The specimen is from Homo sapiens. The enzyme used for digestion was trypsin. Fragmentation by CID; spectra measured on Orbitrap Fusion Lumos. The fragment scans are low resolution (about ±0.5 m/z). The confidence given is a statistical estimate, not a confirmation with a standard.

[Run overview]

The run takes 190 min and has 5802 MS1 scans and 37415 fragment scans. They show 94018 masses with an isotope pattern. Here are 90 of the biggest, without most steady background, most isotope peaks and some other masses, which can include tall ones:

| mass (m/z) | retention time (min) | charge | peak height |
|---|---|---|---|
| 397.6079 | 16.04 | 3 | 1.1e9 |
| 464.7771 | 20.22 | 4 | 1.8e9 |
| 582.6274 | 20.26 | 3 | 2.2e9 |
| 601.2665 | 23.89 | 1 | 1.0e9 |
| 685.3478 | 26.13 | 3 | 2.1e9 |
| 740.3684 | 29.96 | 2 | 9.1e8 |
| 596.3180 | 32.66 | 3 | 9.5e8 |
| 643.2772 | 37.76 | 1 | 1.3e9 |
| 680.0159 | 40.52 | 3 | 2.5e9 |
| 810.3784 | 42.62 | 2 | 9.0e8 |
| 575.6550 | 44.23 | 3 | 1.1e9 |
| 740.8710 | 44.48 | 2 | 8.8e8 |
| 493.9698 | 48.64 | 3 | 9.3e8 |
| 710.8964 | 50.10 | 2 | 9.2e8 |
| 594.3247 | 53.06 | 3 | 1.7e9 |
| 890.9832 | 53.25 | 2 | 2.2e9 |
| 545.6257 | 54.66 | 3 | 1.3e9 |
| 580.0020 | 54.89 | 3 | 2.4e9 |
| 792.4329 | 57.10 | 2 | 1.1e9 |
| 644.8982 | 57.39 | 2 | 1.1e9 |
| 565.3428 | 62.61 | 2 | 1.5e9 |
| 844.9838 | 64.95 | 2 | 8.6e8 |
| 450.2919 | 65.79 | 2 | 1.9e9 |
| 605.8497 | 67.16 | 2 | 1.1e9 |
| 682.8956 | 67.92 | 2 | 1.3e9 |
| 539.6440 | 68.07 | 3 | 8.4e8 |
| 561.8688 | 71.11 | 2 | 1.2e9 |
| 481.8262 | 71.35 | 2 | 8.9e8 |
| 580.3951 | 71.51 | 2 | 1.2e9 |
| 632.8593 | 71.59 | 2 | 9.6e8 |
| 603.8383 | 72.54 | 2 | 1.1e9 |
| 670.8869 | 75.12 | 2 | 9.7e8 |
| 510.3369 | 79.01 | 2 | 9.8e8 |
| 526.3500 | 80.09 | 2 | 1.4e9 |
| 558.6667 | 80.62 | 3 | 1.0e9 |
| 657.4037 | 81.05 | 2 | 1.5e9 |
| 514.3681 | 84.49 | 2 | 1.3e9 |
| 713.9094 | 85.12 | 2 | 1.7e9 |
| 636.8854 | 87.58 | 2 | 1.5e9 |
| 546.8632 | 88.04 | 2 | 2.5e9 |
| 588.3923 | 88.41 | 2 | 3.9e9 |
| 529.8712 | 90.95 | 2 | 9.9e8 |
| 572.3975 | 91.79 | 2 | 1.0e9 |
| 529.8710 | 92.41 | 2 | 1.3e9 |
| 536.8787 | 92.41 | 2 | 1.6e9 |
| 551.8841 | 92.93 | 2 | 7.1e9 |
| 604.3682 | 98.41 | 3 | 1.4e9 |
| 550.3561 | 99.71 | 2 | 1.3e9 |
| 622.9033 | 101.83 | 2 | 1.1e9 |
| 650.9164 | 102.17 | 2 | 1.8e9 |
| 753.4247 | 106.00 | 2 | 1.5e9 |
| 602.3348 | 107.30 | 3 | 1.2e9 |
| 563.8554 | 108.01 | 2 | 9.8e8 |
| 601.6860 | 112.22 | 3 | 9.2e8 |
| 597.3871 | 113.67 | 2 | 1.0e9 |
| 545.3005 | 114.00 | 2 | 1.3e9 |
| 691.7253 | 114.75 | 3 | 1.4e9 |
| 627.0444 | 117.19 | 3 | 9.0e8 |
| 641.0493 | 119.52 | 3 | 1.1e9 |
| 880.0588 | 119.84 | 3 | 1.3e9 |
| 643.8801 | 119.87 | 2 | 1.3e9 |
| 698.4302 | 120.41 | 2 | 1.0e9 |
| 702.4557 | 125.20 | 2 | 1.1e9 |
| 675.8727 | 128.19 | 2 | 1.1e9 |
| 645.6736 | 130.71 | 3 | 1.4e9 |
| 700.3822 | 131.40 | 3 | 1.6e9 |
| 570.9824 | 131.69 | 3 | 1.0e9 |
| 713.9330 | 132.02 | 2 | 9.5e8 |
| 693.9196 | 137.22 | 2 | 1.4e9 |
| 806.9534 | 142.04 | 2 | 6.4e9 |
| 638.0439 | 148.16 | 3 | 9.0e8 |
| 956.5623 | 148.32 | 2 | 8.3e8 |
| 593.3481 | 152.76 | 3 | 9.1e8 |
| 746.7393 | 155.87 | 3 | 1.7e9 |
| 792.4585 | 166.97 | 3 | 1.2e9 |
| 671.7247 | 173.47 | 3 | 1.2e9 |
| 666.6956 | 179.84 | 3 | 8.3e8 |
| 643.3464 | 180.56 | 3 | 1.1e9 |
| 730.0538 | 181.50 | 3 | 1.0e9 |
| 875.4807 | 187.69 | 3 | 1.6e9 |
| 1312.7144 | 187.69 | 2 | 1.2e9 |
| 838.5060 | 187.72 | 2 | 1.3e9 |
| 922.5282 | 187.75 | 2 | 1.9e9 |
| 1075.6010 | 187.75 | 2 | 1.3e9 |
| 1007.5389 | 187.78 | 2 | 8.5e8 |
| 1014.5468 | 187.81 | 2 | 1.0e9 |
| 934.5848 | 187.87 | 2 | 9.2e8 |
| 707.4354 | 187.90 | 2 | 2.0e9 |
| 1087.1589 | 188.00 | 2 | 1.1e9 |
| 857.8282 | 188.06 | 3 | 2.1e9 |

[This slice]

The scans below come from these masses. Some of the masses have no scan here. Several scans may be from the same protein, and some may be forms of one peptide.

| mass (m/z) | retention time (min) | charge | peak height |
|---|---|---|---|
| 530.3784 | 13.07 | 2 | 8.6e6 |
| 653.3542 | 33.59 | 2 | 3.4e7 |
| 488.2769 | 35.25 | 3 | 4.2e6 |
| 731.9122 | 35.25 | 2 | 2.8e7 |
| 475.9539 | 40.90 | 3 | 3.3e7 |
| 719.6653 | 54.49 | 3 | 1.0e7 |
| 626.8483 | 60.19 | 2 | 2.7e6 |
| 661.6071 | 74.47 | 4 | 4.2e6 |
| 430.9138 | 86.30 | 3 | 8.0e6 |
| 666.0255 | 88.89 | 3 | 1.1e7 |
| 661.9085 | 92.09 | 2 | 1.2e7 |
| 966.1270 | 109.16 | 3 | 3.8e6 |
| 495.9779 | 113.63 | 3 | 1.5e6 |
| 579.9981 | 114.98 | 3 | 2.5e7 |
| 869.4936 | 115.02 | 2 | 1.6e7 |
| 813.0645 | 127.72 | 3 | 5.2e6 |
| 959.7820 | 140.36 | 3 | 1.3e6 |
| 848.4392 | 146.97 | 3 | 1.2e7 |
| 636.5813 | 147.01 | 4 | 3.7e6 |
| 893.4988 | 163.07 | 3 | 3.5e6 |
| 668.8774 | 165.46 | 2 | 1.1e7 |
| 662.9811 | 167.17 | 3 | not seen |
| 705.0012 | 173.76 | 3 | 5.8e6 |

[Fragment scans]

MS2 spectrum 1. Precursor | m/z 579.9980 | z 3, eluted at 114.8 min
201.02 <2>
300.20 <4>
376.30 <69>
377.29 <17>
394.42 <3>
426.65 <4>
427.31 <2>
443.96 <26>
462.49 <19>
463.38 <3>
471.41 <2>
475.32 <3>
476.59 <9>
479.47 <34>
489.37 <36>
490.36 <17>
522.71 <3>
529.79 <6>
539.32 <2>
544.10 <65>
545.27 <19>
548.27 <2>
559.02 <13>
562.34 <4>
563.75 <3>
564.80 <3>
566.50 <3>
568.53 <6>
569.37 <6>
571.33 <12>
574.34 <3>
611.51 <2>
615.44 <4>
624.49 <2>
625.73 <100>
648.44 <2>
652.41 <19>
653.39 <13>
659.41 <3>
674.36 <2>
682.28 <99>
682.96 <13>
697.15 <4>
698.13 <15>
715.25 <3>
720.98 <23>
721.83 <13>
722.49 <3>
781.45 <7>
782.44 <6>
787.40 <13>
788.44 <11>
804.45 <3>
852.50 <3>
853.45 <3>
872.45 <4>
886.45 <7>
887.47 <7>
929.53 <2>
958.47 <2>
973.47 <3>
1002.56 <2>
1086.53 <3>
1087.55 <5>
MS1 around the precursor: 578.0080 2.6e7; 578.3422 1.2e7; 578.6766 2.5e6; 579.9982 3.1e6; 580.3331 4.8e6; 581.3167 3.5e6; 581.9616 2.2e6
Best hit: (tmt)-SANDGIVAEYLK(tmt)
Reliability: secure, 99%
Protein: Zinc finger C3H1 domain-containing protein (ZFC3H1, O60293)
Ions assigned:
201.02 <2> = none
300.20 <4> = none
376.30 <69> = y1
377.29 <17> = y1 M+1
394.42 <3> = none
426.65 <4> = none
427.31 <2> = none
443.96 <26> = b7++
462.49 <19> = none
463.38 <3> = none
471.41 <2> = none
475.32 <3> = none
476.59 <9> = y6++
479.47 <34> = b8++
489.37 <36> = y2
490.36 <17> = none
522.71 <3> = none
529.79 <6> = none
539.32 <2> = none
544.10 <65> = b9++
545.27 <19> = none
548.27 <2> = none
559.02 <13> = none
562.34 <4> = none
563.75 <3> = none
564.80 <3> = none
566.50 <3> = none
568.53 <6> = none
569.37 <6> = none
571.33 <12> = none
574.34 <3> = none
611.51 <2> = none
615.44 <4> = none
624.49 <2> = none
625.73 <100> = b10++
648.44 <2> = none
652.41 <19> = y3
653.39 <13> = none
659.41 <3> = none
674.36 <2> = b5
682.28 <99> = b11++
682.96 <13> = none
697.15 <4> = none
698.13 <15> = none
715.25 <3> = none
720.98 <23> = none
721.83 <13> = none
722.49 <3> = none
781.45 <7> = y4
782.44 <6> = none
787.40 <13> = b6
788.44 <11> = none
804.45 <3> = none
852.50 <3> = y5
853.45 <3> = none
872.45 <4> = none
886.45 <7> = b7
887.47 <7> = none
929.53 <2> = none
958.47 <2> = none
973.47 <3> = none
1002.56 <2> = none
1086.53 <3> = b9
1087.55 <5> = none

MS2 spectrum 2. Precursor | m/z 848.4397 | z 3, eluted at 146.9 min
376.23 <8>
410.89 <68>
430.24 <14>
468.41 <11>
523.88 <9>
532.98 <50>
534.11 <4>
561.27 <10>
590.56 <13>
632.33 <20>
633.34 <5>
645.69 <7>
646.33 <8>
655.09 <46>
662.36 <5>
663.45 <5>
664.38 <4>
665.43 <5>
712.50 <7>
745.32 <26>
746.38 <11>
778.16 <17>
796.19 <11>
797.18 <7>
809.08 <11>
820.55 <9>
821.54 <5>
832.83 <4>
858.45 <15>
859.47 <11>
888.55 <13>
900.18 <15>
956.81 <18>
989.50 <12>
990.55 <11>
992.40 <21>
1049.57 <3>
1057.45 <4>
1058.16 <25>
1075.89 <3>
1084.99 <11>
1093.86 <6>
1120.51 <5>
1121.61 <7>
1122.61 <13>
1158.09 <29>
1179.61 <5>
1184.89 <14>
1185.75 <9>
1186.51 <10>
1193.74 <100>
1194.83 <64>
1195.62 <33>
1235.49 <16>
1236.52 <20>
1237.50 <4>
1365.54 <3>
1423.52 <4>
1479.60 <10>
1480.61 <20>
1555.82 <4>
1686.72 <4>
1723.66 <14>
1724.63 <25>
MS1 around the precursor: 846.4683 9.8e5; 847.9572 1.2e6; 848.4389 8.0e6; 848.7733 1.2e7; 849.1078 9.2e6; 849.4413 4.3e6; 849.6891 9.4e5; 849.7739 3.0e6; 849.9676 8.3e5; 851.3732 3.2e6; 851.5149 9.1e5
Best hit: (tmt)-AEMALLMMDEDEDSK(tmt)K(tmt)
Reliability: secure, 99%
Protein: ESF1 homolog (ESF1, Q9H501)
Ions assigned:
376.23 <8> = y1
410.89 <68> = y3++
430.24 <14> = b2
468.41 <11> = y4++
523.88 <9> = none
532.98 <50> = y5++
534.11 <4> = none
561.27 <10> = b3
590.56 <13> = y6++
632.33 <20> = b4
633.34 <5> = b4 M+1
645.69 <7> = none
646.33 <8> = none
655.09 <46> = y7++
662.36 <5> = none
663.45 <5> = none
664.38 <4> = none
665.43 <5> = none
712.50 <7> = y8++
745.32 <26> = b5
746.38 <11> = b5 M+1
778.16 <17> = y9++
796.19 <11> = none
797.18 <7> = none
809.08 <11> = none
820.55 <9> = y3
821.54 <5> = y3 M+1
832.83 <4> = none
858.45 <15> = b6
859.47 <11> = none
888.55 <13> = none
900.18 <15> = y11++
956.81 <18> = y12++
989.50 <12> = b7
990.55 <11> = none
992.40 <21> = y13++
1049.57 <3> = none
1057.45 <4> = y14++
1058.16 <25> = none
1075.89 <3> = none
1084.99 <11> = b15++
1093.86 <6> = none
1120.51 <5> = b8
1121.61 <7> = none
1122.61 <13> = none
1158.09 <29> = none
1179.61 <5> = y6
1184.89 <14> = none
1185.75 <9> = none
1186.51 <10> = none
1193.74 <100> = none
1194.83 <64> = none
1195.62 <33> = none
1235.49 <16> = b9
1236.52 <20> = none
1237.50 <4> = none
1365.54 <3> = none
1423.52 <4> = none
1479.60 <10> = b11
1480.61 <20> = none
1555.82 <4> = none
1686.72 <4> = none
1723.66 <14> = b13
1724.63 <25> = none

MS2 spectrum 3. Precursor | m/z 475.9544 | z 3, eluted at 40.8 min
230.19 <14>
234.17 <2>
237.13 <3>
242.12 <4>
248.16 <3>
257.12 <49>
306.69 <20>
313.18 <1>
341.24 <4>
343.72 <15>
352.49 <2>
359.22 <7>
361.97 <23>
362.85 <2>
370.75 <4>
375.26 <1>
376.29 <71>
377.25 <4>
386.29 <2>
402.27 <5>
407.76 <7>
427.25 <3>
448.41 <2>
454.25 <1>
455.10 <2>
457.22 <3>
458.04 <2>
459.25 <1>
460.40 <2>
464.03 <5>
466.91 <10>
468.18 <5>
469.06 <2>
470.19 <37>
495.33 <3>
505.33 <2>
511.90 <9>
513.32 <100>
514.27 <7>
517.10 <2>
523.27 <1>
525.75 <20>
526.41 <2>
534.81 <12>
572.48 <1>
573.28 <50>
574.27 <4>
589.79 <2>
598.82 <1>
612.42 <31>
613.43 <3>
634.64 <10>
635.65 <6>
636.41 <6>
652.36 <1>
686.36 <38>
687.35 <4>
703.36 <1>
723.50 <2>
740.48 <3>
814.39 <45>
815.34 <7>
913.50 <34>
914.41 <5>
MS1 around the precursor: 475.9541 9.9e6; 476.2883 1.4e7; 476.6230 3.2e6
Best hit: (tmt)-EDVLQVHK(tmt)
Reliability: secure, 99%
Protein: Nck-associated protein 1-like (NCKAP1L, P55160)
Ions assigned:
230.19 <14> = none
234.17 <2> = none
237.13 <3> = none
242.12 <4> = none
248.16 <3> = none
257.12 <49> = y2++
306.69 <20> = y3++
313.18 <1> = none
341.24 <4> = none
343.72 <15> = b4++
352.49 <2> = none
359.22 <7> = none
361.97 <23> = none
362.85 <2> = none
370.75 <4> = y4++
375.26 <1> = none
376.29 <71> = y1
377.25 <4> = y1 M+1
386.29 <2> = none
402.27 <5> = none
407.76 <7> = b5++
427.25 <3> = y5++
448.41 <2> = none
454.25 <1> = none
455.10 <2> = none
457.22 <3> = none
458.04 <2> = none
459.25 <1> = none
460.40 <2> = none
464.03 <5> = none
466.91 <10> = none
468.18 <5> = none
469.06 <2> = none
470.19 <37> = precursor-H2O+++
495.33 <3> = y2-H2O
505.33 <2> = none
511.90 <9> = none
513.32 <100> = y2
514.27 <7> = y2 M+1
517.10 <2> = none
523.27 <1> = none
525.75 <20> = b7++
526.41 <2> = none
534.81 <12> = y7++
572.48 <1> = none
573.28 <50> = b3
574.27 <4> = b3 M+1
589.79 <2> = none
598.82 <1> = none
612.42 <31> = y3
613.43 <3> = y3 M+1
634.64 <10> = none
635.65 <6> = none
636.41 <6> = none
652.36 <1> = none
686.36 <38> = b4
687.35 <4> = b4 M+1
703.36 <1> = none
723.50 <2> = none
740.48 <3> = y4
814.39 <45> = b5
815.34 <7> = b5 M+1
913.50 <34> = b6
914.41 <5> = b6 M+1

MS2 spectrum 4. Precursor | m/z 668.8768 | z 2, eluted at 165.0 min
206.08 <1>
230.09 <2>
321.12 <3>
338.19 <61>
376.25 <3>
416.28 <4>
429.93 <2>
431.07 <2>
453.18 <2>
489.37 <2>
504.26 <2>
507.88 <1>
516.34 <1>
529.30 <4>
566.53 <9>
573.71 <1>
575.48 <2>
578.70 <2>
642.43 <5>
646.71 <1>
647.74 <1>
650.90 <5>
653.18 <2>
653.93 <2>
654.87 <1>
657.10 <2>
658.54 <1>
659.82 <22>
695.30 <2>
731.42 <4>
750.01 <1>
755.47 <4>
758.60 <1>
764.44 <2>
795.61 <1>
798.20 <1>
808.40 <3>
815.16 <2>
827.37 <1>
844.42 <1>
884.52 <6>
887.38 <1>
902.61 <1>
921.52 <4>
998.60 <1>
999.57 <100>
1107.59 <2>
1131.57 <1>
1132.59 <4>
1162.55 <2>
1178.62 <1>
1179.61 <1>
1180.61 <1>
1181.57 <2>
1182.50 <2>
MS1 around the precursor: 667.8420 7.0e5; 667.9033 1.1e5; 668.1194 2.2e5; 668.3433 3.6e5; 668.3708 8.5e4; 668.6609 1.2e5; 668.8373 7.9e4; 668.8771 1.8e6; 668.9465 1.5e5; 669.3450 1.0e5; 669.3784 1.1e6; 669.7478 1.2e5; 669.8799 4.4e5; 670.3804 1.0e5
Best hit: (tmt)-WILLEDYR
Reliability: secure, 99%
Protein: Adenosine deaminase 2 (ADA2, Q9NZK5)
Ions assigned:
206.08 <1> = none
230.09 <2> = none
321.12 <3> = y2-NH3
338.19 <61> = y2
376.25 <3> = none
416.28 <4> = b1
429.93 <2> = none
431.07 <2> = none
453.18 <2> = y3
489.37 <2> = none
504.26 <2> = none
507.88 <1> = none
516.34 <1> = none
529.30 <4> = b2
566.53 <9> = none
573.71 <1> = none
575.48 <2> = none
578.70 <2> = none
642.43 <5> = b3
646.71 <1> = none
647.74 <1> = none
650.90 <5> = none
653.18 <2> = none
653.93 <2> = none
654.87 <1> = none
657.10 <2> = none
658.54 <1> = none
659.82 <22> = precursor-H2O++
695.30 <2> = none
731.42 <4> = none
750.01 <1> = none
755.47 <4> = b4
758.60 <1> = none
764.44 <2> = none
795.61 <1> = none
798.20 <1> = none
808.40 <3> = y6
815.16 <2> = none
827.37 <1> = none
844.42 <1> = none
884.52 <6> = b5
887.38 <1> = none
902.61 <1> = none
921.52 <4> = y7
998.60 <1> = none
999.57 <100> = b6
1107.59 <2> = none
1131.57 <1> = none
1132.59 <4> = none
1162.55 <2> = none
1178.62 <1> = none
1179.61 <1> = none
1180.61 <1> = none
1181.57 <2> = none
1182.50 <2> = none

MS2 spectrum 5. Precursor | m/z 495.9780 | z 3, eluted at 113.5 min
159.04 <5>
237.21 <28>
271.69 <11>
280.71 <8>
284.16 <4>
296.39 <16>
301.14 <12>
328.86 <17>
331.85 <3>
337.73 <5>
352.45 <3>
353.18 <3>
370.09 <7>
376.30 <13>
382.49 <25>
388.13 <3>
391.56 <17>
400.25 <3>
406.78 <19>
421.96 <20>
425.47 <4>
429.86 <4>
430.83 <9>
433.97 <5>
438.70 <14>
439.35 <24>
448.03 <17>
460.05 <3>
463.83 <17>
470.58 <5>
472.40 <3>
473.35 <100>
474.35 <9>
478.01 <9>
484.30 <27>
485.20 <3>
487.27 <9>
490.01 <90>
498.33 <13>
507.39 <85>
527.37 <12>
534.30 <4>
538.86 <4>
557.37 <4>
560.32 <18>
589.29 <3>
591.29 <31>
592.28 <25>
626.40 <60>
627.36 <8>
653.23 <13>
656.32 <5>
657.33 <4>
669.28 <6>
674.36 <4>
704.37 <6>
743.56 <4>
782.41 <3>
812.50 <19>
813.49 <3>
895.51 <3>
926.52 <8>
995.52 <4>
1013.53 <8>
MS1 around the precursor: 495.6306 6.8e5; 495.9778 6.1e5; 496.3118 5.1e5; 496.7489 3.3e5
Best hit: (tmt)-VVVVWNSPK(tmt)
Reliability: secure, 99%
Protein: Exostosin-like 3 (EXTL3, O43909)
Ions assigned:
159.04 <5> = Imm-W
237.21 <28> = y2++
271.69 <11> = none
280.71 <8> = y3++
284.16 <4> = none
296.39 <16> = none
301.14 <12> = a1
328.86 <17> = y4-H2O++
331.85 <3> = none
337.73 <5> = y4++
352.45 <3> = none
353.18 <3> = none
370.09 <7> = none
376.30 <13> = y1
382.49 <25> = none
388.13 <3> = none
391.56 <17> = none
400.25 <3> = a2
406.78 <19> = b5++
421.96 <20> = y5-H2O++
425.47 <4> = none
429.86 <4> = none
430.83 <9> = y5++
433.97 <5> = none
438.70 <14> = none
439.35 <24> = none
448.03 <17> = none
460.05 <3> = none
463.83 <17> = b6++
470.58 <5> = none
472.40 <3> = none
473.35 <100> = y2
474.35 <9> = y2 M+1
478.01 <9> = none
484.30 <27> = none
485.20 <3> = none
487.27 <9> = none
490.01 <90> = precursor-H2O+++
498.33 <13> = b7-H2O++
507.39 <85> = b7++
527.37 <12> = b3
534.30 <4> = none
538.86 <4> = none
557.37 <4> = none
560.32 <18> = y3
589.29 <3> = none
591.29 <31> = none
592.28 <25> = none
626.40 <60> = b4
627.36 <8> = b4 M+1
653.23 <13> = none
656.32 <5> = none
657.33 <4> = none
669.28 <6> = none
674.36 <4> = y4
704.37 <6> = none
743.56 <4> = none
782.41 <3> = none
812.50 <19> = b5
813.49 <3> = b5 M+1
895.51 <3> = none
926.52 <8> = b6
995.52 <4> = b7-H2O
1013.53 <8> = b7

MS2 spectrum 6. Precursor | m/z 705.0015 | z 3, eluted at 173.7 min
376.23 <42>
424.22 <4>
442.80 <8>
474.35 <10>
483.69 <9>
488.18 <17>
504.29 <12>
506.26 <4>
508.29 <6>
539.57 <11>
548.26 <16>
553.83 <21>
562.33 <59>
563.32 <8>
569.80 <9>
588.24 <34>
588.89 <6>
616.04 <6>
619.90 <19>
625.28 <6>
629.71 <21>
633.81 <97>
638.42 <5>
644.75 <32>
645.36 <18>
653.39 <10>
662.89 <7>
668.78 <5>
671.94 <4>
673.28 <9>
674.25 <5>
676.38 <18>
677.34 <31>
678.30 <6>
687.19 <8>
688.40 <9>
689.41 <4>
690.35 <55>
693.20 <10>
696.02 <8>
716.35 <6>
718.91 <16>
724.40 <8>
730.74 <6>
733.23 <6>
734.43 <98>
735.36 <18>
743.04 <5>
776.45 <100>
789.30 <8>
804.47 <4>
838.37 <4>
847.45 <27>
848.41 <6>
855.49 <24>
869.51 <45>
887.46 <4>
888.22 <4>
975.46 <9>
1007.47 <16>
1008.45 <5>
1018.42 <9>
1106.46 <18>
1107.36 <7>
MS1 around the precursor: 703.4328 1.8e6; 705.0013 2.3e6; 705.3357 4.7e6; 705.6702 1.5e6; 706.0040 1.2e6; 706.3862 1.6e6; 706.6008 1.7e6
Best hit: (tmt)-HDFC(cam)WMC(cam)LGDWK(tmt)
Reliability: secure, 99%
Protein: E3 ubiquitin-protein ligase ARIH2 (ARIH2, O95376)
Ions assigned:
376.23 <42> = y1
424.22 <4> = y5++
442.80 <8> = none
474.35 <10> = none
483.69 <9> = none
488.18 <17> = b5++
504.29 <12> = y6++
506.26 <4> = none
508.29 <6> = none
539.57 <11> = none
548.26 <16> = none
553.83 <21> = b6++
562.33 <59> = y2
563.32 <8> = y2 M+1
569.80 <9> = y7++
588.24 <34> = none
588.89 <6> = none
616.04 <6> = none
619.90 <19> = none
625.28 <6> = none
629.71 <21> = none
633.81 <97> = b7++
638.42 <5> = none
644.75 <32> = none
645.36 <18> = none
653.39 <10> = none
662.89 <7> = y8++
668.78 <5> = none
671.94 <4> = none
673.28 <9> = none
674.25 <5> = none
676.38 <18> = none
677.34 <31> = y3
678.30 <6> = y3 M+1
687.19 <8> = none
688.40 <9> = none
689.41 <4> = none
690.35 <55> = b8++
693.20 <10> = none
696.02 <8> = none
716.35 <6> = y4-H2O
718.91 <16> = b9++
724.40 <8> = none
730.74 <6> = none
733.23 <6> = none
734.43 <98> = y4
735.36 <18> = y4 M+1
743.04 <5> = y9++
776.45 <100> = b10++
789.30 <8> = b4
804.47 <4> = none
838.37 <4> = none
847.45 <27> = y5
848.41 <6> = y5 M+1
855.49 <24> = none
869.51 <45> = b11++
887.46 <4> = none
888.22 <4> = none
975.46 <9> = b5
1007.47 <16> = y6
1008.45 <5> = y6 M+1
1018.42 <9> = none
1106.46 <18> = b6
1107.36 <7> = b6 M+1

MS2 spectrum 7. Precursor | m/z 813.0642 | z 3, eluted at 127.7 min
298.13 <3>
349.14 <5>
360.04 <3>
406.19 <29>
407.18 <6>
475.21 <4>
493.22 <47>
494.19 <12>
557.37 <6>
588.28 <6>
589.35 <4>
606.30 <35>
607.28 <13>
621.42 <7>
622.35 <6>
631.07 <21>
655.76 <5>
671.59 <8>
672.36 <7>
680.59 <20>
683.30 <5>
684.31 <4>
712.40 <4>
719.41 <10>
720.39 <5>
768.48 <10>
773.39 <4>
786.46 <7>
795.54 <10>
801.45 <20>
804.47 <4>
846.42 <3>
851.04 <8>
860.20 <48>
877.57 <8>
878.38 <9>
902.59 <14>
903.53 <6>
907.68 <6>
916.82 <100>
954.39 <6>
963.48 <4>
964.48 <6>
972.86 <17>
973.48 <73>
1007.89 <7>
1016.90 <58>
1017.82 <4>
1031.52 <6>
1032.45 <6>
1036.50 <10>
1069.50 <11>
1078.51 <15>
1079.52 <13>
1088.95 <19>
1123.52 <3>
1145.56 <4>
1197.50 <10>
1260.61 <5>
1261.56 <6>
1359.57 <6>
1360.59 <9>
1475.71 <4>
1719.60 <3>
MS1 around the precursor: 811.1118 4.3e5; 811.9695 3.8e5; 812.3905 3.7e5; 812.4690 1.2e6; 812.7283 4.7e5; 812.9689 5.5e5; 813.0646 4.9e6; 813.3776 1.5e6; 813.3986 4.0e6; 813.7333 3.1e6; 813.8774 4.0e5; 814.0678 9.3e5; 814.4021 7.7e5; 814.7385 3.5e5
Best hit: (tmt)-LTLDTEENDVDDEILSGSSR
Reliability: secure, 99%
Protein: Zinc finger C3H1 domain-containing protein (ZFC3H1, O60293)
Ions assigned:
298.13 <3> = none
349.14 <5> = y3
360.04 <3> = none
406.19 <29> = y4
407.18 <6> = y4 M+1
475.21 <4> = y5-H2O
493.22 <47> = y5
494.19 <12> = y5 M+1
557.37 <6> = b3
588.28 <6> = y6-H2O
589.35 <4> = none
606.30 <35> = y6
607.28 <13> = y6 M+1
621.42 <7> = none
622.35 <6> = none
631.07 <21> = b9++
655.76 <5> = none
671.59 <8> = none
672.36 <7> = none
680.59 <20> = b10++
683.30 <5> = none
684.31 <4> = none
712.40 <4> = none
719.41 <10> = y7
720.39 <5> = y7 M+1
768.48 <10> = y14++
773.39 <4> = b5
786.46 <7> = b12-H2O++
795.54 <10> = b12++
801.45 <20> = none
804.47 <4> = none
846.42 <3> = none
851.04 <8> = b13-H2O++
860.20 <48> = b13++
877.57 <8> = none
878.38 <9> = none
902.59 <14> = b6
903.53 <6> = b6 M+1
907.68 <6> = none
916.82 <100> = b14++
954.39 <6> = none
963.48 <4> = y9
964.48 <6> = none
972.86 <17> = none
973.48 <73> = b15++
1007.89 <7> = none
1016.90 <58> = b16++
1017.82 <4> = none
1031.52 <6> = b7
1032.45 <6> = none
1036.50 <10> = b17-H2O++ or b17-NH3++
1069.50 <11> = none
1078.51 <15> = y10
1079.52 <13> = y10 M+1
1088.95 <19> = b18++
1123.52 <3> = none
1145.56 <4> = b8
1197.50 <10> = none
1260.61 <5> = b9
1261.56 <6> = none
1359.57 <6> = b10
1360.59 <9> = none
1475.71 <4> = none
1719.60 <3> = none

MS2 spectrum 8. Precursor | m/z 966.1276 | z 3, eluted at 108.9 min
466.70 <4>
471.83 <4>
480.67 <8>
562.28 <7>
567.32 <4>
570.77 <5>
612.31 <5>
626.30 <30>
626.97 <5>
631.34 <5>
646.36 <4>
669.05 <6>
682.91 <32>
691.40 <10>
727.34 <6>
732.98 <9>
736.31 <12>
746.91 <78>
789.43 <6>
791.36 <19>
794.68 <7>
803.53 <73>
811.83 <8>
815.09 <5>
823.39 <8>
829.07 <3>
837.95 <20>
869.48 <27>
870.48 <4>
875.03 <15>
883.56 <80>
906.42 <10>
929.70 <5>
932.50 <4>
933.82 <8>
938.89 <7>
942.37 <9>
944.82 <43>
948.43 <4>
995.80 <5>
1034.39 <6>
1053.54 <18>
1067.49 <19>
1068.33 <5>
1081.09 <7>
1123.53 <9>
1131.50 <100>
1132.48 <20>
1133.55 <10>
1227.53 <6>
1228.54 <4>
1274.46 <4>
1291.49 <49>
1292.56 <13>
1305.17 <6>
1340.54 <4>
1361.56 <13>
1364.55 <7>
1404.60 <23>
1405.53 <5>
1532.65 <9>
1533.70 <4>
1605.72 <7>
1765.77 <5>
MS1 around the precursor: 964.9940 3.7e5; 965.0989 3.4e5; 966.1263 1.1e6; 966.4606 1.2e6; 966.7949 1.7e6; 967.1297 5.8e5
Best hit: (tmt)-DYVESHYQLQLC(cam)PGADC(cam)PM(ox)VIR
Reliability: secure, 99%
Protein: E3 ubiquitin-protein ligase ARIH2 (ARIH2, O95376)
Ions assigned:
466.70 <4> = none
471.83 <4> = none
480.67 <8> = b6++
562.28 <7> = b7++
567.32 <4> = none
570.77 <5> = none
612.31 <5> = none
626.30 <30> = b8++
626.97 <5> = none
631.34 <5> = y5
646.36 <4> = y11++
669.05 <6> = none
682.91 <32> = b9++
691.40 <10> = none
727.34 <6> = none
732.98 <9> = none
736.31 <12> = b4
746.91 <78> = b10++
789.43 <6> = none
791.36 <19> = y6
794.68 <7> = none
803.53 <73> = b11++
811.83 <8> = none
815.09 <5> = none
823.39 <8> = b5 or y14++
829.07 <3> = none
837.95 <20> = none
869.48 <27> = none
870.48 <4> = none
875.03 <15> = none
883.56 <80> = b12++
906.42 <10> = y7
929.70 <5> = none
932.50 <4> = none
933.82 <8> = none
938.89 <7> = none
942.37 <9> = b6-H2O
944.82 <43> = none
948.43 <4> = none
995.80 <5> = none
1034.39 <6> = y9
1053.54 <18> = b16++
1067.49 <19> = none
1068.33 <5> = none
1081.09 <7> = y18++
1123.53 <9> = b7
1131.50 <100> = y10
1132.48 <20> = y10 M+1
1133.55 <10> = none
1227.53 <6> = none
1228.54 <4> = none
1274.46 <4> = y11-NH3
1291.49 <49> = y11
1292.56 <13> = y11 M+1
1305.17 <6> = b20++
1340.54 <4> = none
1361.56 <13> = b21++
1364.55 <7> = b9
1404.60 <23> = y12
1405.53 <5> = y12 M+1
1532.65 <9> = y13
1533.70 <4> = y13 M+1
1605.72 <7> = b11
1765.77 <5> = b12

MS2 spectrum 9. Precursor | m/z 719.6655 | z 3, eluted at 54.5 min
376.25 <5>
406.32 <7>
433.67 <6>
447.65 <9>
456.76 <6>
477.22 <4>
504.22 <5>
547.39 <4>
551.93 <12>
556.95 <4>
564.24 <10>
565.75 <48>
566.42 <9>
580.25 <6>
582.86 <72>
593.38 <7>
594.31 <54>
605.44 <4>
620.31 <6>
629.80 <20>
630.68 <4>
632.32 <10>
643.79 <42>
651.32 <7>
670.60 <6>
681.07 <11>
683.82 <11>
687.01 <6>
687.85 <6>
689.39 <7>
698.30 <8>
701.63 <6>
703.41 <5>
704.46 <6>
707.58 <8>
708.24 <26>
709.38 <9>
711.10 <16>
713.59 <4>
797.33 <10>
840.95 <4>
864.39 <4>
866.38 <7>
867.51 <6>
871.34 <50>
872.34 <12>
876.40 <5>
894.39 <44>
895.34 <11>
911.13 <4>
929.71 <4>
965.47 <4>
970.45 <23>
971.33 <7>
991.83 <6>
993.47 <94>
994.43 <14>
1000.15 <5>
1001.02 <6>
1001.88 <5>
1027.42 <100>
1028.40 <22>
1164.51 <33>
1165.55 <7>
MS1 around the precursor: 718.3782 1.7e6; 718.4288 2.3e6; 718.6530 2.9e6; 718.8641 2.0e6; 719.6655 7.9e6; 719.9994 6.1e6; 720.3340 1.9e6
Best hit: (tmt)-SSSC(cam)GWVHGVC(cam)FSASGSR
Reliability: secure, 99%
Protein: Actin-related protein 2/3 complex subunit 1B (ARPC1B, O15143)
Ions assigned:
376.25 <5> = a2
406.32 <7> = y4
433.67 <6> = none
447.65 <9> = b6++
456.76 <6> = none
477.22 <4> = y5
504.22 <5> = none
547.39 <4> = none
551.93 <12> = none
556.95 <4> = none
564.24 <10> = y6
565.75 <48> = b8++
566.42 <9> = none
580.25 <6> = none
582.86 <72> = y11++
593.38 <7> = none
594.31 <54> = b9++
605.44 <4> = none
620.31 <6> = none
629.80 <20> = none
630.68 <4> = none
632.32 <10> = y12++
643.79 <42> = b10++
651.32 <7> = b4
670.60 <6> = none
681.07 <11> = none
683.82 <11> = none
687.01 <6> = none
687.85 <6> = none
689.39 <7> = none
698.30 <8> = none
701.63 <6> = none
703.41 <5> = none
704.46 <6> = none
707.58 <8> = none
708.24 <26> = b5
709.38 <9> = b5 M+1
711.10 <16> = none
713.59 <4> = none
797.33 <10> = b12++
840.95 <4> = b13++
864.39 <4> = none
866.38 <7> = a6
867.51 <6> = none
871.34 <50> = y8
872.34 <12> = y8 M+1
876.40 <5> = none
894.39 <44> = b6
895.34 <11> = b6 M+1
911.13 <4> = none
929.71 <4> = none
965.47 <4> = a7
970.45 <23> = y9
971.33 <7> = y9 M+1
991.83 <6> = none
993.47 <94> = b7
994.43 <14> = b7 M+1
1000.15 <5> = none
1001.02 <6> = none
1001.88 <5> = none
1027.42 <100> = y10
1028.40 <22> = y10 M+1
1164.51 <33> = y11
1165.55 <7> = y11 M+1

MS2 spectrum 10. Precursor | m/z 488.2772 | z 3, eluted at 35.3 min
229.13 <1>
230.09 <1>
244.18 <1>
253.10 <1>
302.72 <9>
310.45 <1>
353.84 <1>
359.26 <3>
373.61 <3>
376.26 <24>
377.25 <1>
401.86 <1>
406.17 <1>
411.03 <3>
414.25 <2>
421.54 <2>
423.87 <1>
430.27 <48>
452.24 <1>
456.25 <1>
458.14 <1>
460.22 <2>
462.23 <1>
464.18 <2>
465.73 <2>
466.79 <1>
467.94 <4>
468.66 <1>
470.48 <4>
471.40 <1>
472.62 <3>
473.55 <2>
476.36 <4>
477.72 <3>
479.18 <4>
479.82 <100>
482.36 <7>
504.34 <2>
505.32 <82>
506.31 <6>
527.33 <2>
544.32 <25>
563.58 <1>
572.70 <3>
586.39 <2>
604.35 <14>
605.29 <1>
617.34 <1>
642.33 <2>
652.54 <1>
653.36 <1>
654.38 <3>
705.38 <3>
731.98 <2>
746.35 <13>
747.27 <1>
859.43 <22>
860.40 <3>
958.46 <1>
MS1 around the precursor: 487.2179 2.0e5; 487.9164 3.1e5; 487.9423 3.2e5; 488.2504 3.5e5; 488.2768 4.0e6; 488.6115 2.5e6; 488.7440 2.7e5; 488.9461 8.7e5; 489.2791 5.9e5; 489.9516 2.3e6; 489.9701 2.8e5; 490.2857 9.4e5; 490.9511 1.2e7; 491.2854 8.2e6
Best hit: (tmt)-NGSEELVEK(tmt)
Reliability: secure, 99%
Protein: Integrin-linked kinase-associated serine/threonine phosphatase 2C (ILKAP, Q9H0C8)
Ions assigned:
229.13 <1> = none
230.09 <1> = none
244.18 <1> = none
253.10 <1> = none
302.72 <9> = y3++
310.45 <1> = none
353.84 <1> = none
359.26 <3> = none
373.61 <3> = b5++
376.26 <24> = y1
377.25 <1> = y1 M+1
401.86 <1> = none
406.17 <1> = none
411.03 <3> = none
414.25 <2> = none
421.54 <2> = none
423.87 <1> = none
430.27 <48> = b6++
452.24 <1> = none
456.25 <1> = none
458.14 <1> = none
460.22 <2> = none
462.23 <1> = none
464.18 <2> = none
465.73 <2> = none
466.79 <1> = none
467.94 <4> = none
468.66 <1> = none
470.48 <4> = none
471.40 <1> = none
472.62 <3> = none
473.55 <2> = none
476.36 <4> = none
477.72 <3> = none
479.18 <4> = none
479.82 <100> = b7++
482.36 <7> = precursor-H2O+++
504.34 <2> = none
505.32 <82> = y2
506.31 <6> = y2 M+1
527.33 <2> = none
544.32 <25> = b8++
563.58 <1> = none
572.70 <3> = none
586.39 <2> = none
604.35 <14> = y3
605.29 <1> = y3 M+1
617.34 <1> = none
642.33 <2> = none
652.54 <1> = none
653.36 <1> = none
654.38 <3> = none
705.38 <3> = none
731.98 <2> = none
746.35 <13> = b5
747.27 <1> = b5 M+1
859.43 <22> = b6
860.40 <3> = b6 M+1
958.46 <1> = none

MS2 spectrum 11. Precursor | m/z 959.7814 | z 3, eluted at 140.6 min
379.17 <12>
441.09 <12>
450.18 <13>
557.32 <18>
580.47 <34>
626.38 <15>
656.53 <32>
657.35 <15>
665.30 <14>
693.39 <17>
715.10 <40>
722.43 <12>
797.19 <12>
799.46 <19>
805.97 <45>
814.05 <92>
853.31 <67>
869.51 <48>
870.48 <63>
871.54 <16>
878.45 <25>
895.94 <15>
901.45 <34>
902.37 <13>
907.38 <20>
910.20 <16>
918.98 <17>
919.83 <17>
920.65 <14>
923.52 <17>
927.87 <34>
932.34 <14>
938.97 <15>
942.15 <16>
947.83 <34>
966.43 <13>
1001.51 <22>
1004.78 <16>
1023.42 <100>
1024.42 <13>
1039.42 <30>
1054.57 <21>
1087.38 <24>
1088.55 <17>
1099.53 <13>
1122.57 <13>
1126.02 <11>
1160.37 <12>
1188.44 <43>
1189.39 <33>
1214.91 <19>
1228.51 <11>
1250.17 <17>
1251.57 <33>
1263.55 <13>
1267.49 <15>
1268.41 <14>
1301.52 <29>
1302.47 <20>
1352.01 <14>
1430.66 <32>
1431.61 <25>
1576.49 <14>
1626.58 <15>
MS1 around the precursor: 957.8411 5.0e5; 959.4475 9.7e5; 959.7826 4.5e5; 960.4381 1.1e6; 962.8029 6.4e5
Best hit: (tmt)-YFTSAAMGTSTVEITWDETDHER via the M+1 peak
Reliability: secure, 99%
Protein: ESF1 homolog (ESF1, Q9H501)
Ions assigned:
379.17 <12> = none
441.09 <12> = y3
450.18 <13> = none
557.32 <18> = none
580.47 <34> = b9++
626.38 <15> = none
656.53 <32> = none
657.35 <15> = none
665.30 <14> = b11-H2O++
693.39 <17> = y18+++
715.10 <40> = b12-H2O++
722.43 <12> = none
797.19 <12> = none
799.46 <19> = b5
805.97 <45> = none
814.05 <92> = none
853.31 <67> = none
869.51 <48> = none
870.48 <63> = b6
871.54 <16> = b6 M+1
878.45 <25> = none
895.94 <15> = b15++
901.45 <34> = y7
902.37 <13> = y7 M+1
907.38 <20> = none
910.20 <16> = y15++
918.98 <17> = none
919.83 <17> = none
920.65 <14> = none
923.52 <17> = none
927.87 <34> = none
932.34 <14> = none
938.97 <15> = none
942.15 <16> = none
947.83 <34> = none
966.43 <13> = none
1001.51 <22> = b7
1004.78 <16> = none
1023.42 <100> = none
1024.42 <13> = none
1039.42 <30> = y18++
1054.57 <21> = none
1087.38 <24> = y8
1088.55 <17> = y8 M+1
1099.53 <13> = none
1122.57 <13> = none
1126.02 <11> = none
1160.37 <12> = none
1188.44 <43> = y9
1189.39 <33> = y9 M+1
1214.91 <19> = none
1228.51 <11> = b10-H2O
1250.17 <17> = none
1251.57 <33> = none
1263.55 <13> = none
1267.49 <15> = none
1268.41 <14> = none
1301.52 <29> = y10
1302.47 <20> = y10 M+1
1352.01 <14> = b22++
1430.66 <32> = y11
1431.61 <25> = y11 M+1
1576.49 <14> = none
1626.58 <15> = none

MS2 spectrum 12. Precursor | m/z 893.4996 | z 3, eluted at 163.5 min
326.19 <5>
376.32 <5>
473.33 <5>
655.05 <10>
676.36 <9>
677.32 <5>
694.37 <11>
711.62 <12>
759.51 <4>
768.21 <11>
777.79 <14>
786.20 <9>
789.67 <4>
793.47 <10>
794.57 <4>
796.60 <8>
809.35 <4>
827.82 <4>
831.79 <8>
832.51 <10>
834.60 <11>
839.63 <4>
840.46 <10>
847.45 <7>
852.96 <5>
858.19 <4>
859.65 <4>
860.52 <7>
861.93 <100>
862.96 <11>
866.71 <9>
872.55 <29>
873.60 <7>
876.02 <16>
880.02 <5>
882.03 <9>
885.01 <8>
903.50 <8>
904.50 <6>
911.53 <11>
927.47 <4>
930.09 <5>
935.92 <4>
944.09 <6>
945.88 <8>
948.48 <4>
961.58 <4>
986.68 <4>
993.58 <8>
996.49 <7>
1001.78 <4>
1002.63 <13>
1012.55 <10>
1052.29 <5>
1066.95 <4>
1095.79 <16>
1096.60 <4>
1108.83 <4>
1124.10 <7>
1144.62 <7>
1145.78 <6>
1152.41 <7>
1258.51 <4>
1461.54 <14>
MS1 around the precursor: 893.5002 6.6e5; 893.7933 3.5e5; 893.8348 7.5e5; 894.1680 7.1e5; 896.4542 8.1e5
Best hit: (tmt)-GHLDNISN(deam)NLLIGAINIENGK(tmt)
Reliability: outside chance, 35%
Could also be: (tmt)-GHLDNISNN(deam)LLIGAINIENGK(tmt) - outside chance, 35%; (tmt)-GHLDN(deam)ISNNLLIGAINIENGK(tmt) - outside chance, 20%
Same sequence; the site is what is uncertain.
Protein: Aconitate hydratase, mitochondrial (ACO2, Q99798)
Ions assigned, taking the likeliest candidate:
326.19 <5> = none
376.32 <5> = y1
473.33 <5> = none
655.05 <10> = b10++
676.36 <9> = y4
677.32 <5> = y4 M+1
694.37 <11> = none
711.62 <12> = b11++
759.51 <4> = none
768.21 <11> = b12++
777.79 <14> = none
786.20 <9> = none
789.67 <4> = none
793.47 <10> = none
794.57 <4> = none
796.60 <8> = b13++
809.35 <4> = none
827.82 <4> = none
831.79 <8> = none
832.51 <10> = none
834.60 <11> = none
839.63 <4> = none
840.46 <10> = none
847.45 <7> = none
852.96 <5> = none
858.19 <4> = none
859.65 <4> = none
860.52 <7> = none
861.93 <100> = none
862.96 <11> = none
866.71 <9> = none
872.55 <29> = none
873.60 <7> = none
876.02 <16> = none
880.02 <5> = none
882.03 <9> = none
885.01 <8> = none
903.50 <8> = y6
904.50 <6> = none
911.53 <11> = none
927.47 <4> = none
930.09 <5> = none
935.92 <4> = none
944.09 <6> = none
945.88 <8> = b16++
948.48 <4> = none
961.58 <4> = none
986.68 <4> = none
993.58 <8> = none
996.49 <7> = none
1001.78 <4> = none
1002.63 <13> = none
1012.55 <10> = none
1052.29 <5> = none
1066.95 <4> = none
1095.79 <16> = none
1096.60 <4> = none
1108.83 <4> = none
1124.10 <7> = none
1144.62 <7> = y9
1145.78 <6> = none
1152.41 <7> = b20++
1258.51 <4> = none
1461.54 <14> = none

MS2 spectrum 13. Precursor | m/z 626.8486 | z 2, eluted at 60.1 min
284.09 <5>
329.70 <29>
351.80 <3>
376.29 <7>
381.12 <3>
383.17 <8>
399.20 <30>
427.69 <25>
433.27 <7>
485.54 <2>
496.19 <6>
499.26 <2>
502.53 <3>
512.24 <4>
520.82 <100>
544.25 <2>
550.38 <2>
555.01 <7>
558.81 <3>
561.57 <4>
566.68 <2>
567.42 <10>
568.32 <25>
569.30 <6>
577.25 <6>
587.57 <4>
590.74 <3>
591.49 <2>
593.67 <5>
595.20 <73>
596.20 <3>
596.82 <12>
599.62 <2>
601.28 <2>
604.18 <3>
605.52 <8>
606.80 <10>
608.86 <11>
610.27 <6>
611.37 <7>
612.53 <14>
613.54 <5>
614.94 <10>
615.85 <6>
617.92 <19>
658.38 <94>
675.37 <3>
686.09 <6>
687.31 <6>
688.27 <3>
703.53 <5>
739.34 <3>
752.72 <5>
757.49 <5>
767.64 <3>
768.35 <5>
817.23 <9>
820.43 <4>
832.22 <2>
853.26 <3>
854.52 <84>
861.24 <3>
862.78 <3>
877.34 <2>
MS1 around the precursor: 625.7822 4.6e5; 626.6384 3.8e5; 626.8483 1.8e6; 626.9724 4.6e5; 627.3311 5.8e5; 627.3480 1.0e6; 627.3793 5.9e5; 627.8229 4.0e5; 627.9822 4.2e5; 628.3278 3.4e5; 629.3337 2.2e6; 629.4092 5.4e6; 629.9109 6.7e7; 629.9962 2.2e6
Best hit: DPWPVPQGK(tmt)
Reliability: secure, 99%
Protein: Protein transport protein Sec23A (SEC23A, Q15436)
Ions assigned:
284.09 <5> = none
329.70 <29> = y4++
351.80 <3> = none
376.29 <7> = y1
381.12 <3> = b3-H2O
383.17 <8> = none
399.20 <30> = b3
427.69 <25> = y6++
433.27 <7> = y2
485.54 <2> = none
496.19 <6> = b4
499.26 <2> = none
502.53 <3> = none
512.24 <4> = none
520.82 <100> = y7++
544.25 <2> = none
550.38 <2> = none
555.01 <7> = none
558.81 <3> = none
561.57 <4> = none
566.68 <2> = none
567.42 <10> = none
568.32 <25> = none
569.30 <6> = none
577.25 <6> = b5-H2O
587.57 <4> = none
590.74 <3> = none
591.49 <2> = none
593.67 <5> = none
595.20 <73> = b5
596.20 <3> = b5 M+1
596.82 <12> = none
599.62 <2> = none
601.28 <2> = none
604.18 <3> = none
605.52 <8> = none
606.80 <10> = none
608.86 <11> = none
610.27 <6> = none
611.37 <7> = none
612.53 <14> = none
613.54 <5> = none
614.94 <10> = none
615.85 <6> = none
617.92 <19> = precursor-H2O++
658.38 <94> = y4
675.37 <3> = none
686.09 <6> = none
687.31 <6> = none
688.27 <3> = none
703.53 <5> = none
739.34 <3> = none
752.72 <5> = none
757.49 <5> = y5
767.64 <3> = none
768.35 <5> = none
817.23 <9> = none
820.43 <4> = b7
832.22 <2> = none
853.26 <3> = none
854.52 <84> = y6
861.24 <3> = none
862.78 <3> = none
877.34 <2> = b8

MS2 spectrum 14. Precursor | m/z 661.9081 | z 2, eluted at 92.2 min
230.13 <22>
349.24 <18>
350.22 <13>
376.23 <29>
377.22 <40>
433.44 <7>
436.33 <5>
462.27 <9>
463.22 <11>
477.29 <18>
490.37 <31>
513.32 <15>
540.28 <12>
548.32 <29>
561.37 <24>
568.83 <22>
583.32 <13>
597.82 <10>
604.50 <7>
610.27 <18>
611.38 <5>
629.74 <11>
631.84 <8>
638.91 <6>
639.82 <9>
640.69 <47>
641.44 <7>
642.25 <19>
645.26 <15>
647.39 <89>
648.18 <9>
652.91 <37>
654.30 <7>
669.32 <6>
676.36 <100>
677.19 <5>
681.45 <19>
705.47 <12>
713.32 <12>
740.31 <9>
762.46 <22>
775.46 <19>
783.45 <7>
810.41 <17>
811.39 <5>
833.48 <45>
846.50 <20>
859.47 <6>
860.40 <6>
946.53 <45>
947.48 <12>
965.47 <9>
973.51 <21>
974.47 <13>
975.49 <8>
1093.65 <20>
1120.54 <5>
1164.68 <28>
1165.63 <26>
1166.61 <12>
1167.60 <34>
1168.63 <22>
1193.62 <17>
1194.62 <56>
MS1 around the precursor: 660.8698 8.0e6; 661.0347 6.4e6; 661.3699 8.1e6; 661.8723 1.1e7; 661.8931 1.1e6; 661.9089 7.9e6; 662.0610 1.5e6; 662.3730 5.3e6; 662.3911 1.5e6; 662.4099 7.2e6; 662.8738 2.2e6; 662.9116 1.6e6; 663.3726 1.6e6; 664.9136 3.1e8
Best hit: (tmt)-FIADVATK(tmt)
Reliability: secure, 99%
Protein: Adenosine deaminase 2 (ADA2, Q9NZK5)
Ions assigned:
230.13 <22> = none
349.24 <18> = a1
350.22 <13> = none
376.23 <29> = y1
377.22 <40> = b1
433.44 <7> = none
436.33 <5> = none
462.27 <9> = a2
463.22 <11> = none
477.29 <18> = y2
490.37 <31> = b2
513.32 <15> = none
540.28 <12> = none
548.32 <29> = y3
561.37 <24> = b3
568.83 <22> = none
583.32 <13> = none
597.82 <10> = none
604.50 <7> = none
610.27 <18> = none
611.38 <5> = none
629.74 <11> = none
631.84 <8> = none
638.91 <6> = none
639.82 <9> = none
640.69 <47> = none
641.44 <7> = none
642.25 <19> = none
645.26 <15> = none
647.39 <89> = y4
648.18 <9> = none
652.91 <37> = precursor-H2O++
654.30 <7> = none
669.32 <6> = none
676.36 <100> = b4
677.19 <5> = b4 M+1
681.45 <19> = none
705.47 <12> = none
713.32 <12> = none
740.31 <9> = none
762.46 <22> = y5
775.46 <19> = b5
783.45 <7> = none
810.41 <17> = none
811.39 <5> = none
833.48 <45> = y6
846.50 <20> = b6
859.47 <6> = none
860.40 <6> = none
946.53 <45> = y7
947.48 <12> = none
965.47 <9> = none
973.51 <21> = none
974.47 <13> = none
975.49 <8> = none
1093.65 <20> = none
1120.54 <5> = none
1164.68 <28> = none
1165.63 <26> = none
1166.61 <12> = none
1167.60 <34> = none
1168.63 <22> = none
1193.62 <17> = none
1194.62 <56> = none

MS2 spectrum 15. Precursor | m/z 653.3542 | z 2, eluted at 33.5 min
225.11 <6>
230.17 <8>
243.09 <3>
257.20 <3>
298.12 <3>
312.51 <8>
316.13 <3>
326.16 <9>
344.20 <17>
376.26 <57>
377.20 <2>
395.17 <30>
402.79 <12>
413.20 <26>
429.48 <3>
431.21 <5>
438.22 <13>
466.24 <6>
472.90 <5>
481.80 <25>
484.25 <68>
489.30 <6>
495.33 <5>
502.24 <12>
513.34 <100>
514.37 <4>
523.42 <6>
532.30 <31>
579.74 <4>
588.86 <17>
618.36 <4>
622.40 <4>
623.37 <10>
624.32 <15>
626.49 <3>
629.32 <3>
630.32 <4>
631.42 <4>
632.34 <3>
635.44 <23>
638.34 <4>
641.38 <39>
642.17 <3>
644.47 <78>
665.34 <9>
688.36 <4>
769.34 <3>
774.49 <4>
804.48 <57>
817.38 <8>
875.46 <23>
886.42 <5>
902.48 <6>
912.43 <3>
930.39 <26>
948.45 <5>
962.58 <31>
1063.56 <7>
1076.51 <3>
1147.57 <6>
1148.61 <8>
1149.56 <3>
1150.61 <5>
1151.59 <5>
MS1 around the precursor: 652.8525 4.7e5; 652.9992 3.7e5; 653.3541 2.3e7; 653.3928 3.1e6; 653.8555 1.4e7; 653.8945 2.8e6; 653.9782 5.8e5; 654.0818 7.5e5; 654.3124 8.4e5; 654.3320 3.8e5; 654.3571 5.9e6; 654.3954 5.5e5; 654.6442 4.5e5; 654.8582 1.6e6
Best hit: (ac)-SLTSAYQHK(tmt)
Reliability: secure, 99%
Protein: Nck-associated protein 1-like (NCKAP1L, P55160)
Ions assigned:
225.11 <6> = b2-H2O
230.17 <8> = none
243.09 <3> = b2
257.20 <3> = none
298.12 <3> = none
312.51 <8> = none
316.13 <3> = a3
326.16 <9> = b3-H2O
344.20 <17> = b3
376.26 <57> = y1
377.20 <2> = y1 M+1
395.17 <30> = none
402.79 <12> = y4++
413.20 <26> = b4-H2O
429.48 <3> = none
431.21 <5> = b4
438.22 <13> = y5++
466.24 <6> = none
472.90 <5> = none
481.80 <25> = y6++
484.25 <68> = b5-H2O
489.30 <6> = none
495.33 <5> = y2-H2O
502.24 <12> = b5
513.34 <100> = y2
514.37 <4> = y2 M+1
523.42 <6> = none
532.30 <31> = y7++
579.74 <4> = none
588.86 <17> = y8++
618.36 <4> = none
622.40 <4> = none
623.37 <10> = y3-H2O
624.32 <15> = y3-NH3
626.49 <3> = none
629.32 <3> = none
630.32 <4> = none
631.42 <4> = none
632.34 <3> = none
635.44 <23> = none
638.34 <4> = none
641.38 <39> = y3
642.17 <3> = none
644.47 <78> = precursor-H2O++
665.34 <9> = b6
688.36 <4> = none
769.34 <3> = none
774.49 <4> = none
804.48 <57> = y4
817.38 <8> = none
875.46 <23> = y5
886.42 <5> = none
902.48 <6> = a8
912.43 <3> = b8-H2O
930.39 <26> = b8
948.45 <5> = none
962.58 <31> = y6
1063.56 <7> = y7
1076.51 <3> = none
1147.57 <6> = none
1148.61 <8> = none
1149.56 <3> = none
1150.61 <5> = none
1151.59 <5> = none

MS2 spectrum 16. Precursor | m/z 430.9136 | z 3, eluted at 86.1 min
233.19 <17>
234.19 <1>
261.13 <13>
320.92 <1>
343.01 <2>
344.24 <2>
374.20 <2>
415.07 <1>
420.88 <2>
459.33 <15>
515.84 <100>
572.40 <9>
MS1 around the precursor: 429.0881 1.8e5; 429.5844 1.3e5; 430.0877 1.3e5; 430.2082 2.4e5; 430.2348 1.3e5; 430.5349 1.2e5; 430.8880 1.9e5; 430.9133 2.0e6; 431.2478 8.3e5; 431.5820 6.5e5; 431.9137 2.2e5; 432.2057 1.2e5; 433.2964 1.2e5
Best hit: FLIC(cam)MLHK(tmt)
Reliability: favoured, 80%
Could also be: other - outside chance, 20%
Protein: SWI/SNF-related matrix-associated actin-dependent regulator of chromatin subfamily A member 5 (SMARCA5, O60264) (or a close relative), if the peptide is right
Ions assigned:
233.19 <17> = a2
234.19 <1> = none
261.13 <13> = b2
320.92 <1> = none
343.01 <2> = none
344.24 <2> = y6+++
374.20 <2> = none
415.07 <1> = none
420.88 <2> = none
459.33 <15> = y5++
515.84 <100> = y6++
572.40 <9> = y7++

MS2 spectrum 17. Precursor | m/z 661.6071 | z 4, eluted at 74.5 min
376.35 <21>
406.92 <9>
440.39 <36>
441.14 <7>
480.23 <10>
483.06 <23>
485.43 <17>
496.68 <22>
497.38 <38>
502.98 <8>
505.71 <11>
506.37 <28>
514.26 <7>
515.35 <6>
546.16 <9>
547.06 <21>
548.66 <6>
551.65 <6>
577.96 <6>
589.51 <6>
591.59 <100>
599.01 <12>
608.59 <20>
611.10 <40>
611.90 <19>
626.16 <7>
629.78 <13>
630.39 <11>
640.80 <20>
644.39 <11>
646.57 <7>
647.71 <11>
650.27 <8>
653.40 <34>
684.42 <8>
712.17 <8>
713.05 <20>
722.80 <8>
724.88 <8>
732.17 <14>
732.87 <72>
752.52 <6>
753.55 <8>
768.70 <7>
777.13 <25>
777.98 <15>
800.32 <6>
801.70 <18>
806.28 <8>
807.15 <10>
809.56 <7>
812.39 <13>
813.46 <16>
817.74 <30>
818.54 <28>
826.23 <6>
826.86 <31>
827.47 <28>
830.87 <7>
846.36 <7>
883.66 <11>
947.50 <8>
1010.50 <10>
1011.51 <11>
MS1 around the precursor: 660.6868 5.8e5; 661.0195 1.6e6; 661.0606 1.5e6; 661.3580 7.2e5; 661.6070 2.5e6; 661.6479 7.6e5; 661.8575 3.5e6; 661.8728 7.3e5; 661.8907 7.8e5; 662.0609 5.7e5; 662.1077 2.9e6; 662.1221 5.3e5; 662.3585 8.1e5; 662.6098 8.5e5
Best hit: (tmt)-IHVGDQIVEINGEPTQGITHTR
Reliability: secure, 99%
Protein: Membrane-associated guanylate kinase, WW and PDZ domain-containing protein 3 (MAGI3, Q5TCQ9)
Ions assigned:
376.35 <21> = b5++
406.92 <9> = y7++
440.39 <36> = b6++
441.14 <7> = none
480.23 <10> = b2
483.06 <23> = none
485.43 <17> = none
496.68 <22> = none
497.38 <38> = none
502.98 <8> = none
505.71 <11> = none
506.37 <28> = none
514.26 <7> = y4
515.35 <6> = none
546.16 <9> = none
547.06 <21> = none
548.66 <6> = none
551.65 <6> = none
577.96 <6> = none
589.51 <6> = none
591.59 <100> = none
599.01 <12> = y11++
608.59 <20> = none
611.10 <40> = b9++
611.90 <19> = none
626.16 <7> = none
629.78 <13> = none
630.39 <11> = none
640.80 <20> = none
644.39 <11> = none
646.57 <7> = none
647.71 <11> = none
650.27 <8> = none
653.40 <34> = none
684.42 <8> = y6
712.17 <8> = none
713.05 <20> = none
722.80 <8> = none
724.88 <8> = none
732.17 <14> = none
732.87 <72> = none
752.52 <6> = none
753.55 <8> = none
768.70 <7> = none
777.13 <25> = y14++
777.98 <15> = none
800.32 <6> = none
801.70 <18> = none
806.28 <8> = none
807.15 <10> = none
809.56 <7> = none
812.39 <13> = y7
813.46 <16> = none
817.74 <30> = b13++
818.54 <28> = none
826.23 <6> = none
826.86 <31> = y15++
827.47 <28> = none
830.87 <7> = none
846.36 <7> = none
883.66 <11> = none
947.50 <8> = none
1010.50 <10> = y9
1011.51 <11> = none

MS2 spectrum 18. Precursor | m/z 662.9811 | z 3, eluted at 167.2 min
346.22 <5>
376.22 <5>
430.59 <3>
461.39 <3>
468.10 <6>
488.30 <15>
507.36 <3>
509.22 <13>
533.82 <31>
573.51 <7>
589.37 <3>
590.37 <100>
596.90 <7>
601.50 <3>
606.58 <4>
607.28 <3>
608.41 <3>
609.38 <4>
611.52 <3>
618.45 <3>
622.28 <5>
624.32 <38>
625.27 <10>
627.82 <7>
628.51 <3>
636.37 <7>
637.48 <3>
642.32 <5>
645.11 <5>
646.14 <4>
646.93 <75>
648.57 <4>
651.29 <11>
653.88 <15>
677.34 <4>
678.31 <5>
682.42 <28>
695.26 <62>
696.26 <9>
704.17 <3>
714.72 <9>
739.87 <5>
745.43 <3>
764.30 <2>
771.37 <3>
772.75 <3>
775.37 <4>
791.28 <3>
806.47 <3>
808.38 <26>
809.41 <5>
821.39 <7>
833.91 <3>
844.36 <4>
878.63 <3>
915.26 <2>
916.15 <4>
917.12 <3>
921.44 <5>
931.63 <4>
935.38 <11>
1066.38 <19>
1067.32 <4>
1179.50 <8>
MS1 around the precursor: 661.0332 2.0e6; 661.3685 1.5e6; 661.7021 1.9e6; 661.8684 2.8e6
Best hit: (tmt)-MVEDAC(cam)MLLADYNGR
Reliability: secure, 99%
Protein: Regulation of nuclear pre-mRNA domain-containing protein 1A (RPRD1A, Q96P16)
Ions assigned:
346.22 <5> = y3
376.22 <5> = none
430.59 <3> = none
461.39 <3> = y8++
468.10 <6> = none
488.30 <15> = none
507.36 <3> = none
509.22 <13> = y4
533.82 <31> = b7++
573.51 <7> = none
589.37 <3> = b3
590.37 <100> = b8++
596.90 <7> = none
601.50 <3> = none
606.58 <4> = none
607.28 <3> = none
608.41 <3> = none
609.38 <4> = none
611.52 <3> = none
618.45 <3> = none
622.28 <5> = none
624.32 <38> = y5
625.27 <10> = y5 M+1
627.82 <7> = none
628.51 <3> = none
636.37 <7> = none
637.48 <3> = none
642.32 <5> = y11++
645.11 <5> = none
646.14 <4> = none
646.93 <75> = b9++
648.57 <4> = none
651.29 <11> = none
653.88 <15> = none
677.34 <4> = none
678.31 <5> = none
682.42 <28> = b10++
695.26 <62> = y6
696.26 <9> = y6 M+1
704.17 <3> = none
714.72 <9> = none
739.87 <5> = b11++
745.43 <3> = none
764.30 <2> = y13++
771.37 <3> = none
772.75 <3> = none
775.37 <4> = b5
791.28 <3> = none
806.47 <3> = none
808.38 <26> = y7
809.41 <5> = y7 M+1
821.39 <7> = b12++
833.91 <3> = none
844.36 <4> = none
878.63 <3> = none
915.26 <2> = none
916.15 <4> = none
917.12 <3> = none
921.44 <5> = y8
931.63 <4> = none
935.38 <11> = b6
1066.38 <19> = b7
1067.32 <4> = b7 M+1
1179.50 <8> = b8

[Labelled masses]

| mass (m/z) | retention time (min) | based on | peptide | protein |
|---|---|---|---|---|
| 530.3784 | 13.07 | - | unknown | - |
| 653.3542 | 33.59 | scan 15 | (ac)-SLTSAYQHK(tmt) | NCKAP1L |
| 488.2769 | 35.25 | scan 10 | (tmt)-NGSEELVEK(tmt) | ILKAP |
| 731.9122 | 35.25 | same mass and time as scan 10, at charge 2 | (tmt)-NGSEELVEK(tmt) | ILKAP |
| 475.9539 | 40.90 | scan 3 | (tmt)-EDVLQVHK(tmt) | NCKAP1L |
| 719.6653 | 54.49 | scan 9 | (tmt)-SSSC(cam)GWVHGVC(cam)FSASGSR | ARPC1B |
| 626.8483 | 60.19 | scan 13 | DPWPVPQGK(tmt) | SEC23A |
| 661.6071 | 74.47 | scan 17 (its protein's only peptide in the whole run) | (tmt)-IHVGDQIVEINGEPTQGITHTR | MAGI3 (rests on one peptide) |
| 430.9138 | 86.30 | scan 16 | FLIC(cam)MLHK(tmt) (uncertain) | SMARCA5 (or a close relative), if the peptide is right |
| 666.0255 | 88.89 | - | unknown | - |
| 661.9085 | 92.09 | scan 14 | (tmt)-FIADVATK(tmt) | ADA2 |
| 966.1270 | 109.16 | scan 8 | (tmt)-DYVESHYQLQLC(cam)PGADC(cam)PM(ox)VIR | ARIH2 |
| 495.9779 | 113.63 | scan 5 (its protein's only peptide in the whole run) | (tmt)-VVVVWNSPK(tmt) | EXTL3 (rests on one peptide) |
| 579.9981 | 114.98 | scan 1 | (tmt)-SANDGIVAEYLK(tmt) | ZFC3H1 |
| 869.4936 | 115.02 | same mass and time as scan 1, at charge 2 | (tmt)-SANDGIVAEYLK(tmt) | ZFC3H1 |
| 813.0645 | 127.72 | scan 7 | (tmt)-LTLDTEENDVDDEILSGSSR | ZFC3H1 |
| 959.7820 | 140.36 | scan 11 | (tmt)-YFTSAAMGTSTVEITWDETDHER via the M+1 peak | ESF1 |
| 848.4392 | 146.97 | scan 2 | (tmt)-AEMALLMMDEDEDSK(tmt)K(tmt) | ESF1 |
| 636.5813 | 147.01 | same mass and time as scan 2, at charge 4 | (tmt)-AEMALLMMDEDEDSK(tmt)K(tmt) | ESF1 |
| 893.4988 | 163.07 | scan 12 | (tmt)-GHLDNISN(deam)NLLIGAINIENGK(tmt) (site uncertain) | ACO2 |
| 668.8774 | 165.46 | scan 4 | (tmt)-WILLEDYR | ADA2 |
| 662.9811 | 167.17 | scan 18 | (tmt)-MVEDAC(cam)MLLADYNGR | RPRD1A |
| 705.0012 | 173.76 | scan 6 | (tmt)-HDFC(cam)WMC(cam)LGDWK(tmt) | ARIH2 |

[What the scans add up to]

- Scans 1 and 7: 2 peptides of Zinc finger C3H1 domain-containing protein (ZFC3H1, O60293). These scans cover residues 1022-1041 and 1507-1518 of its 1989 residues.
- Scans 2 and 11: 2 peptides of ESF1 homolog (ESF1, Q9H501). These scans cover residues 496-518 and 706-721 of its 851 residues.
- Scans 3 and 15: 2 peptides of Nck-associated protein 1-like (NCKAP1L, P55160). These scans cover residues 2-10 and 296-303 of its 1127 residues.
- Scans 4 and 14: 2 peptides of Adenosine deaminase 2 (ADA2, Q9NZK5). These scans cover residues 162-169 and 504-511 of its 511 residues.
- Scans 6 and 8: 2 peptides of E3 ubiquitin-protein ligase ARIH2 (ARIH2, O95376). These scans cover residues 217-238 and 320-331 of its 493 residues.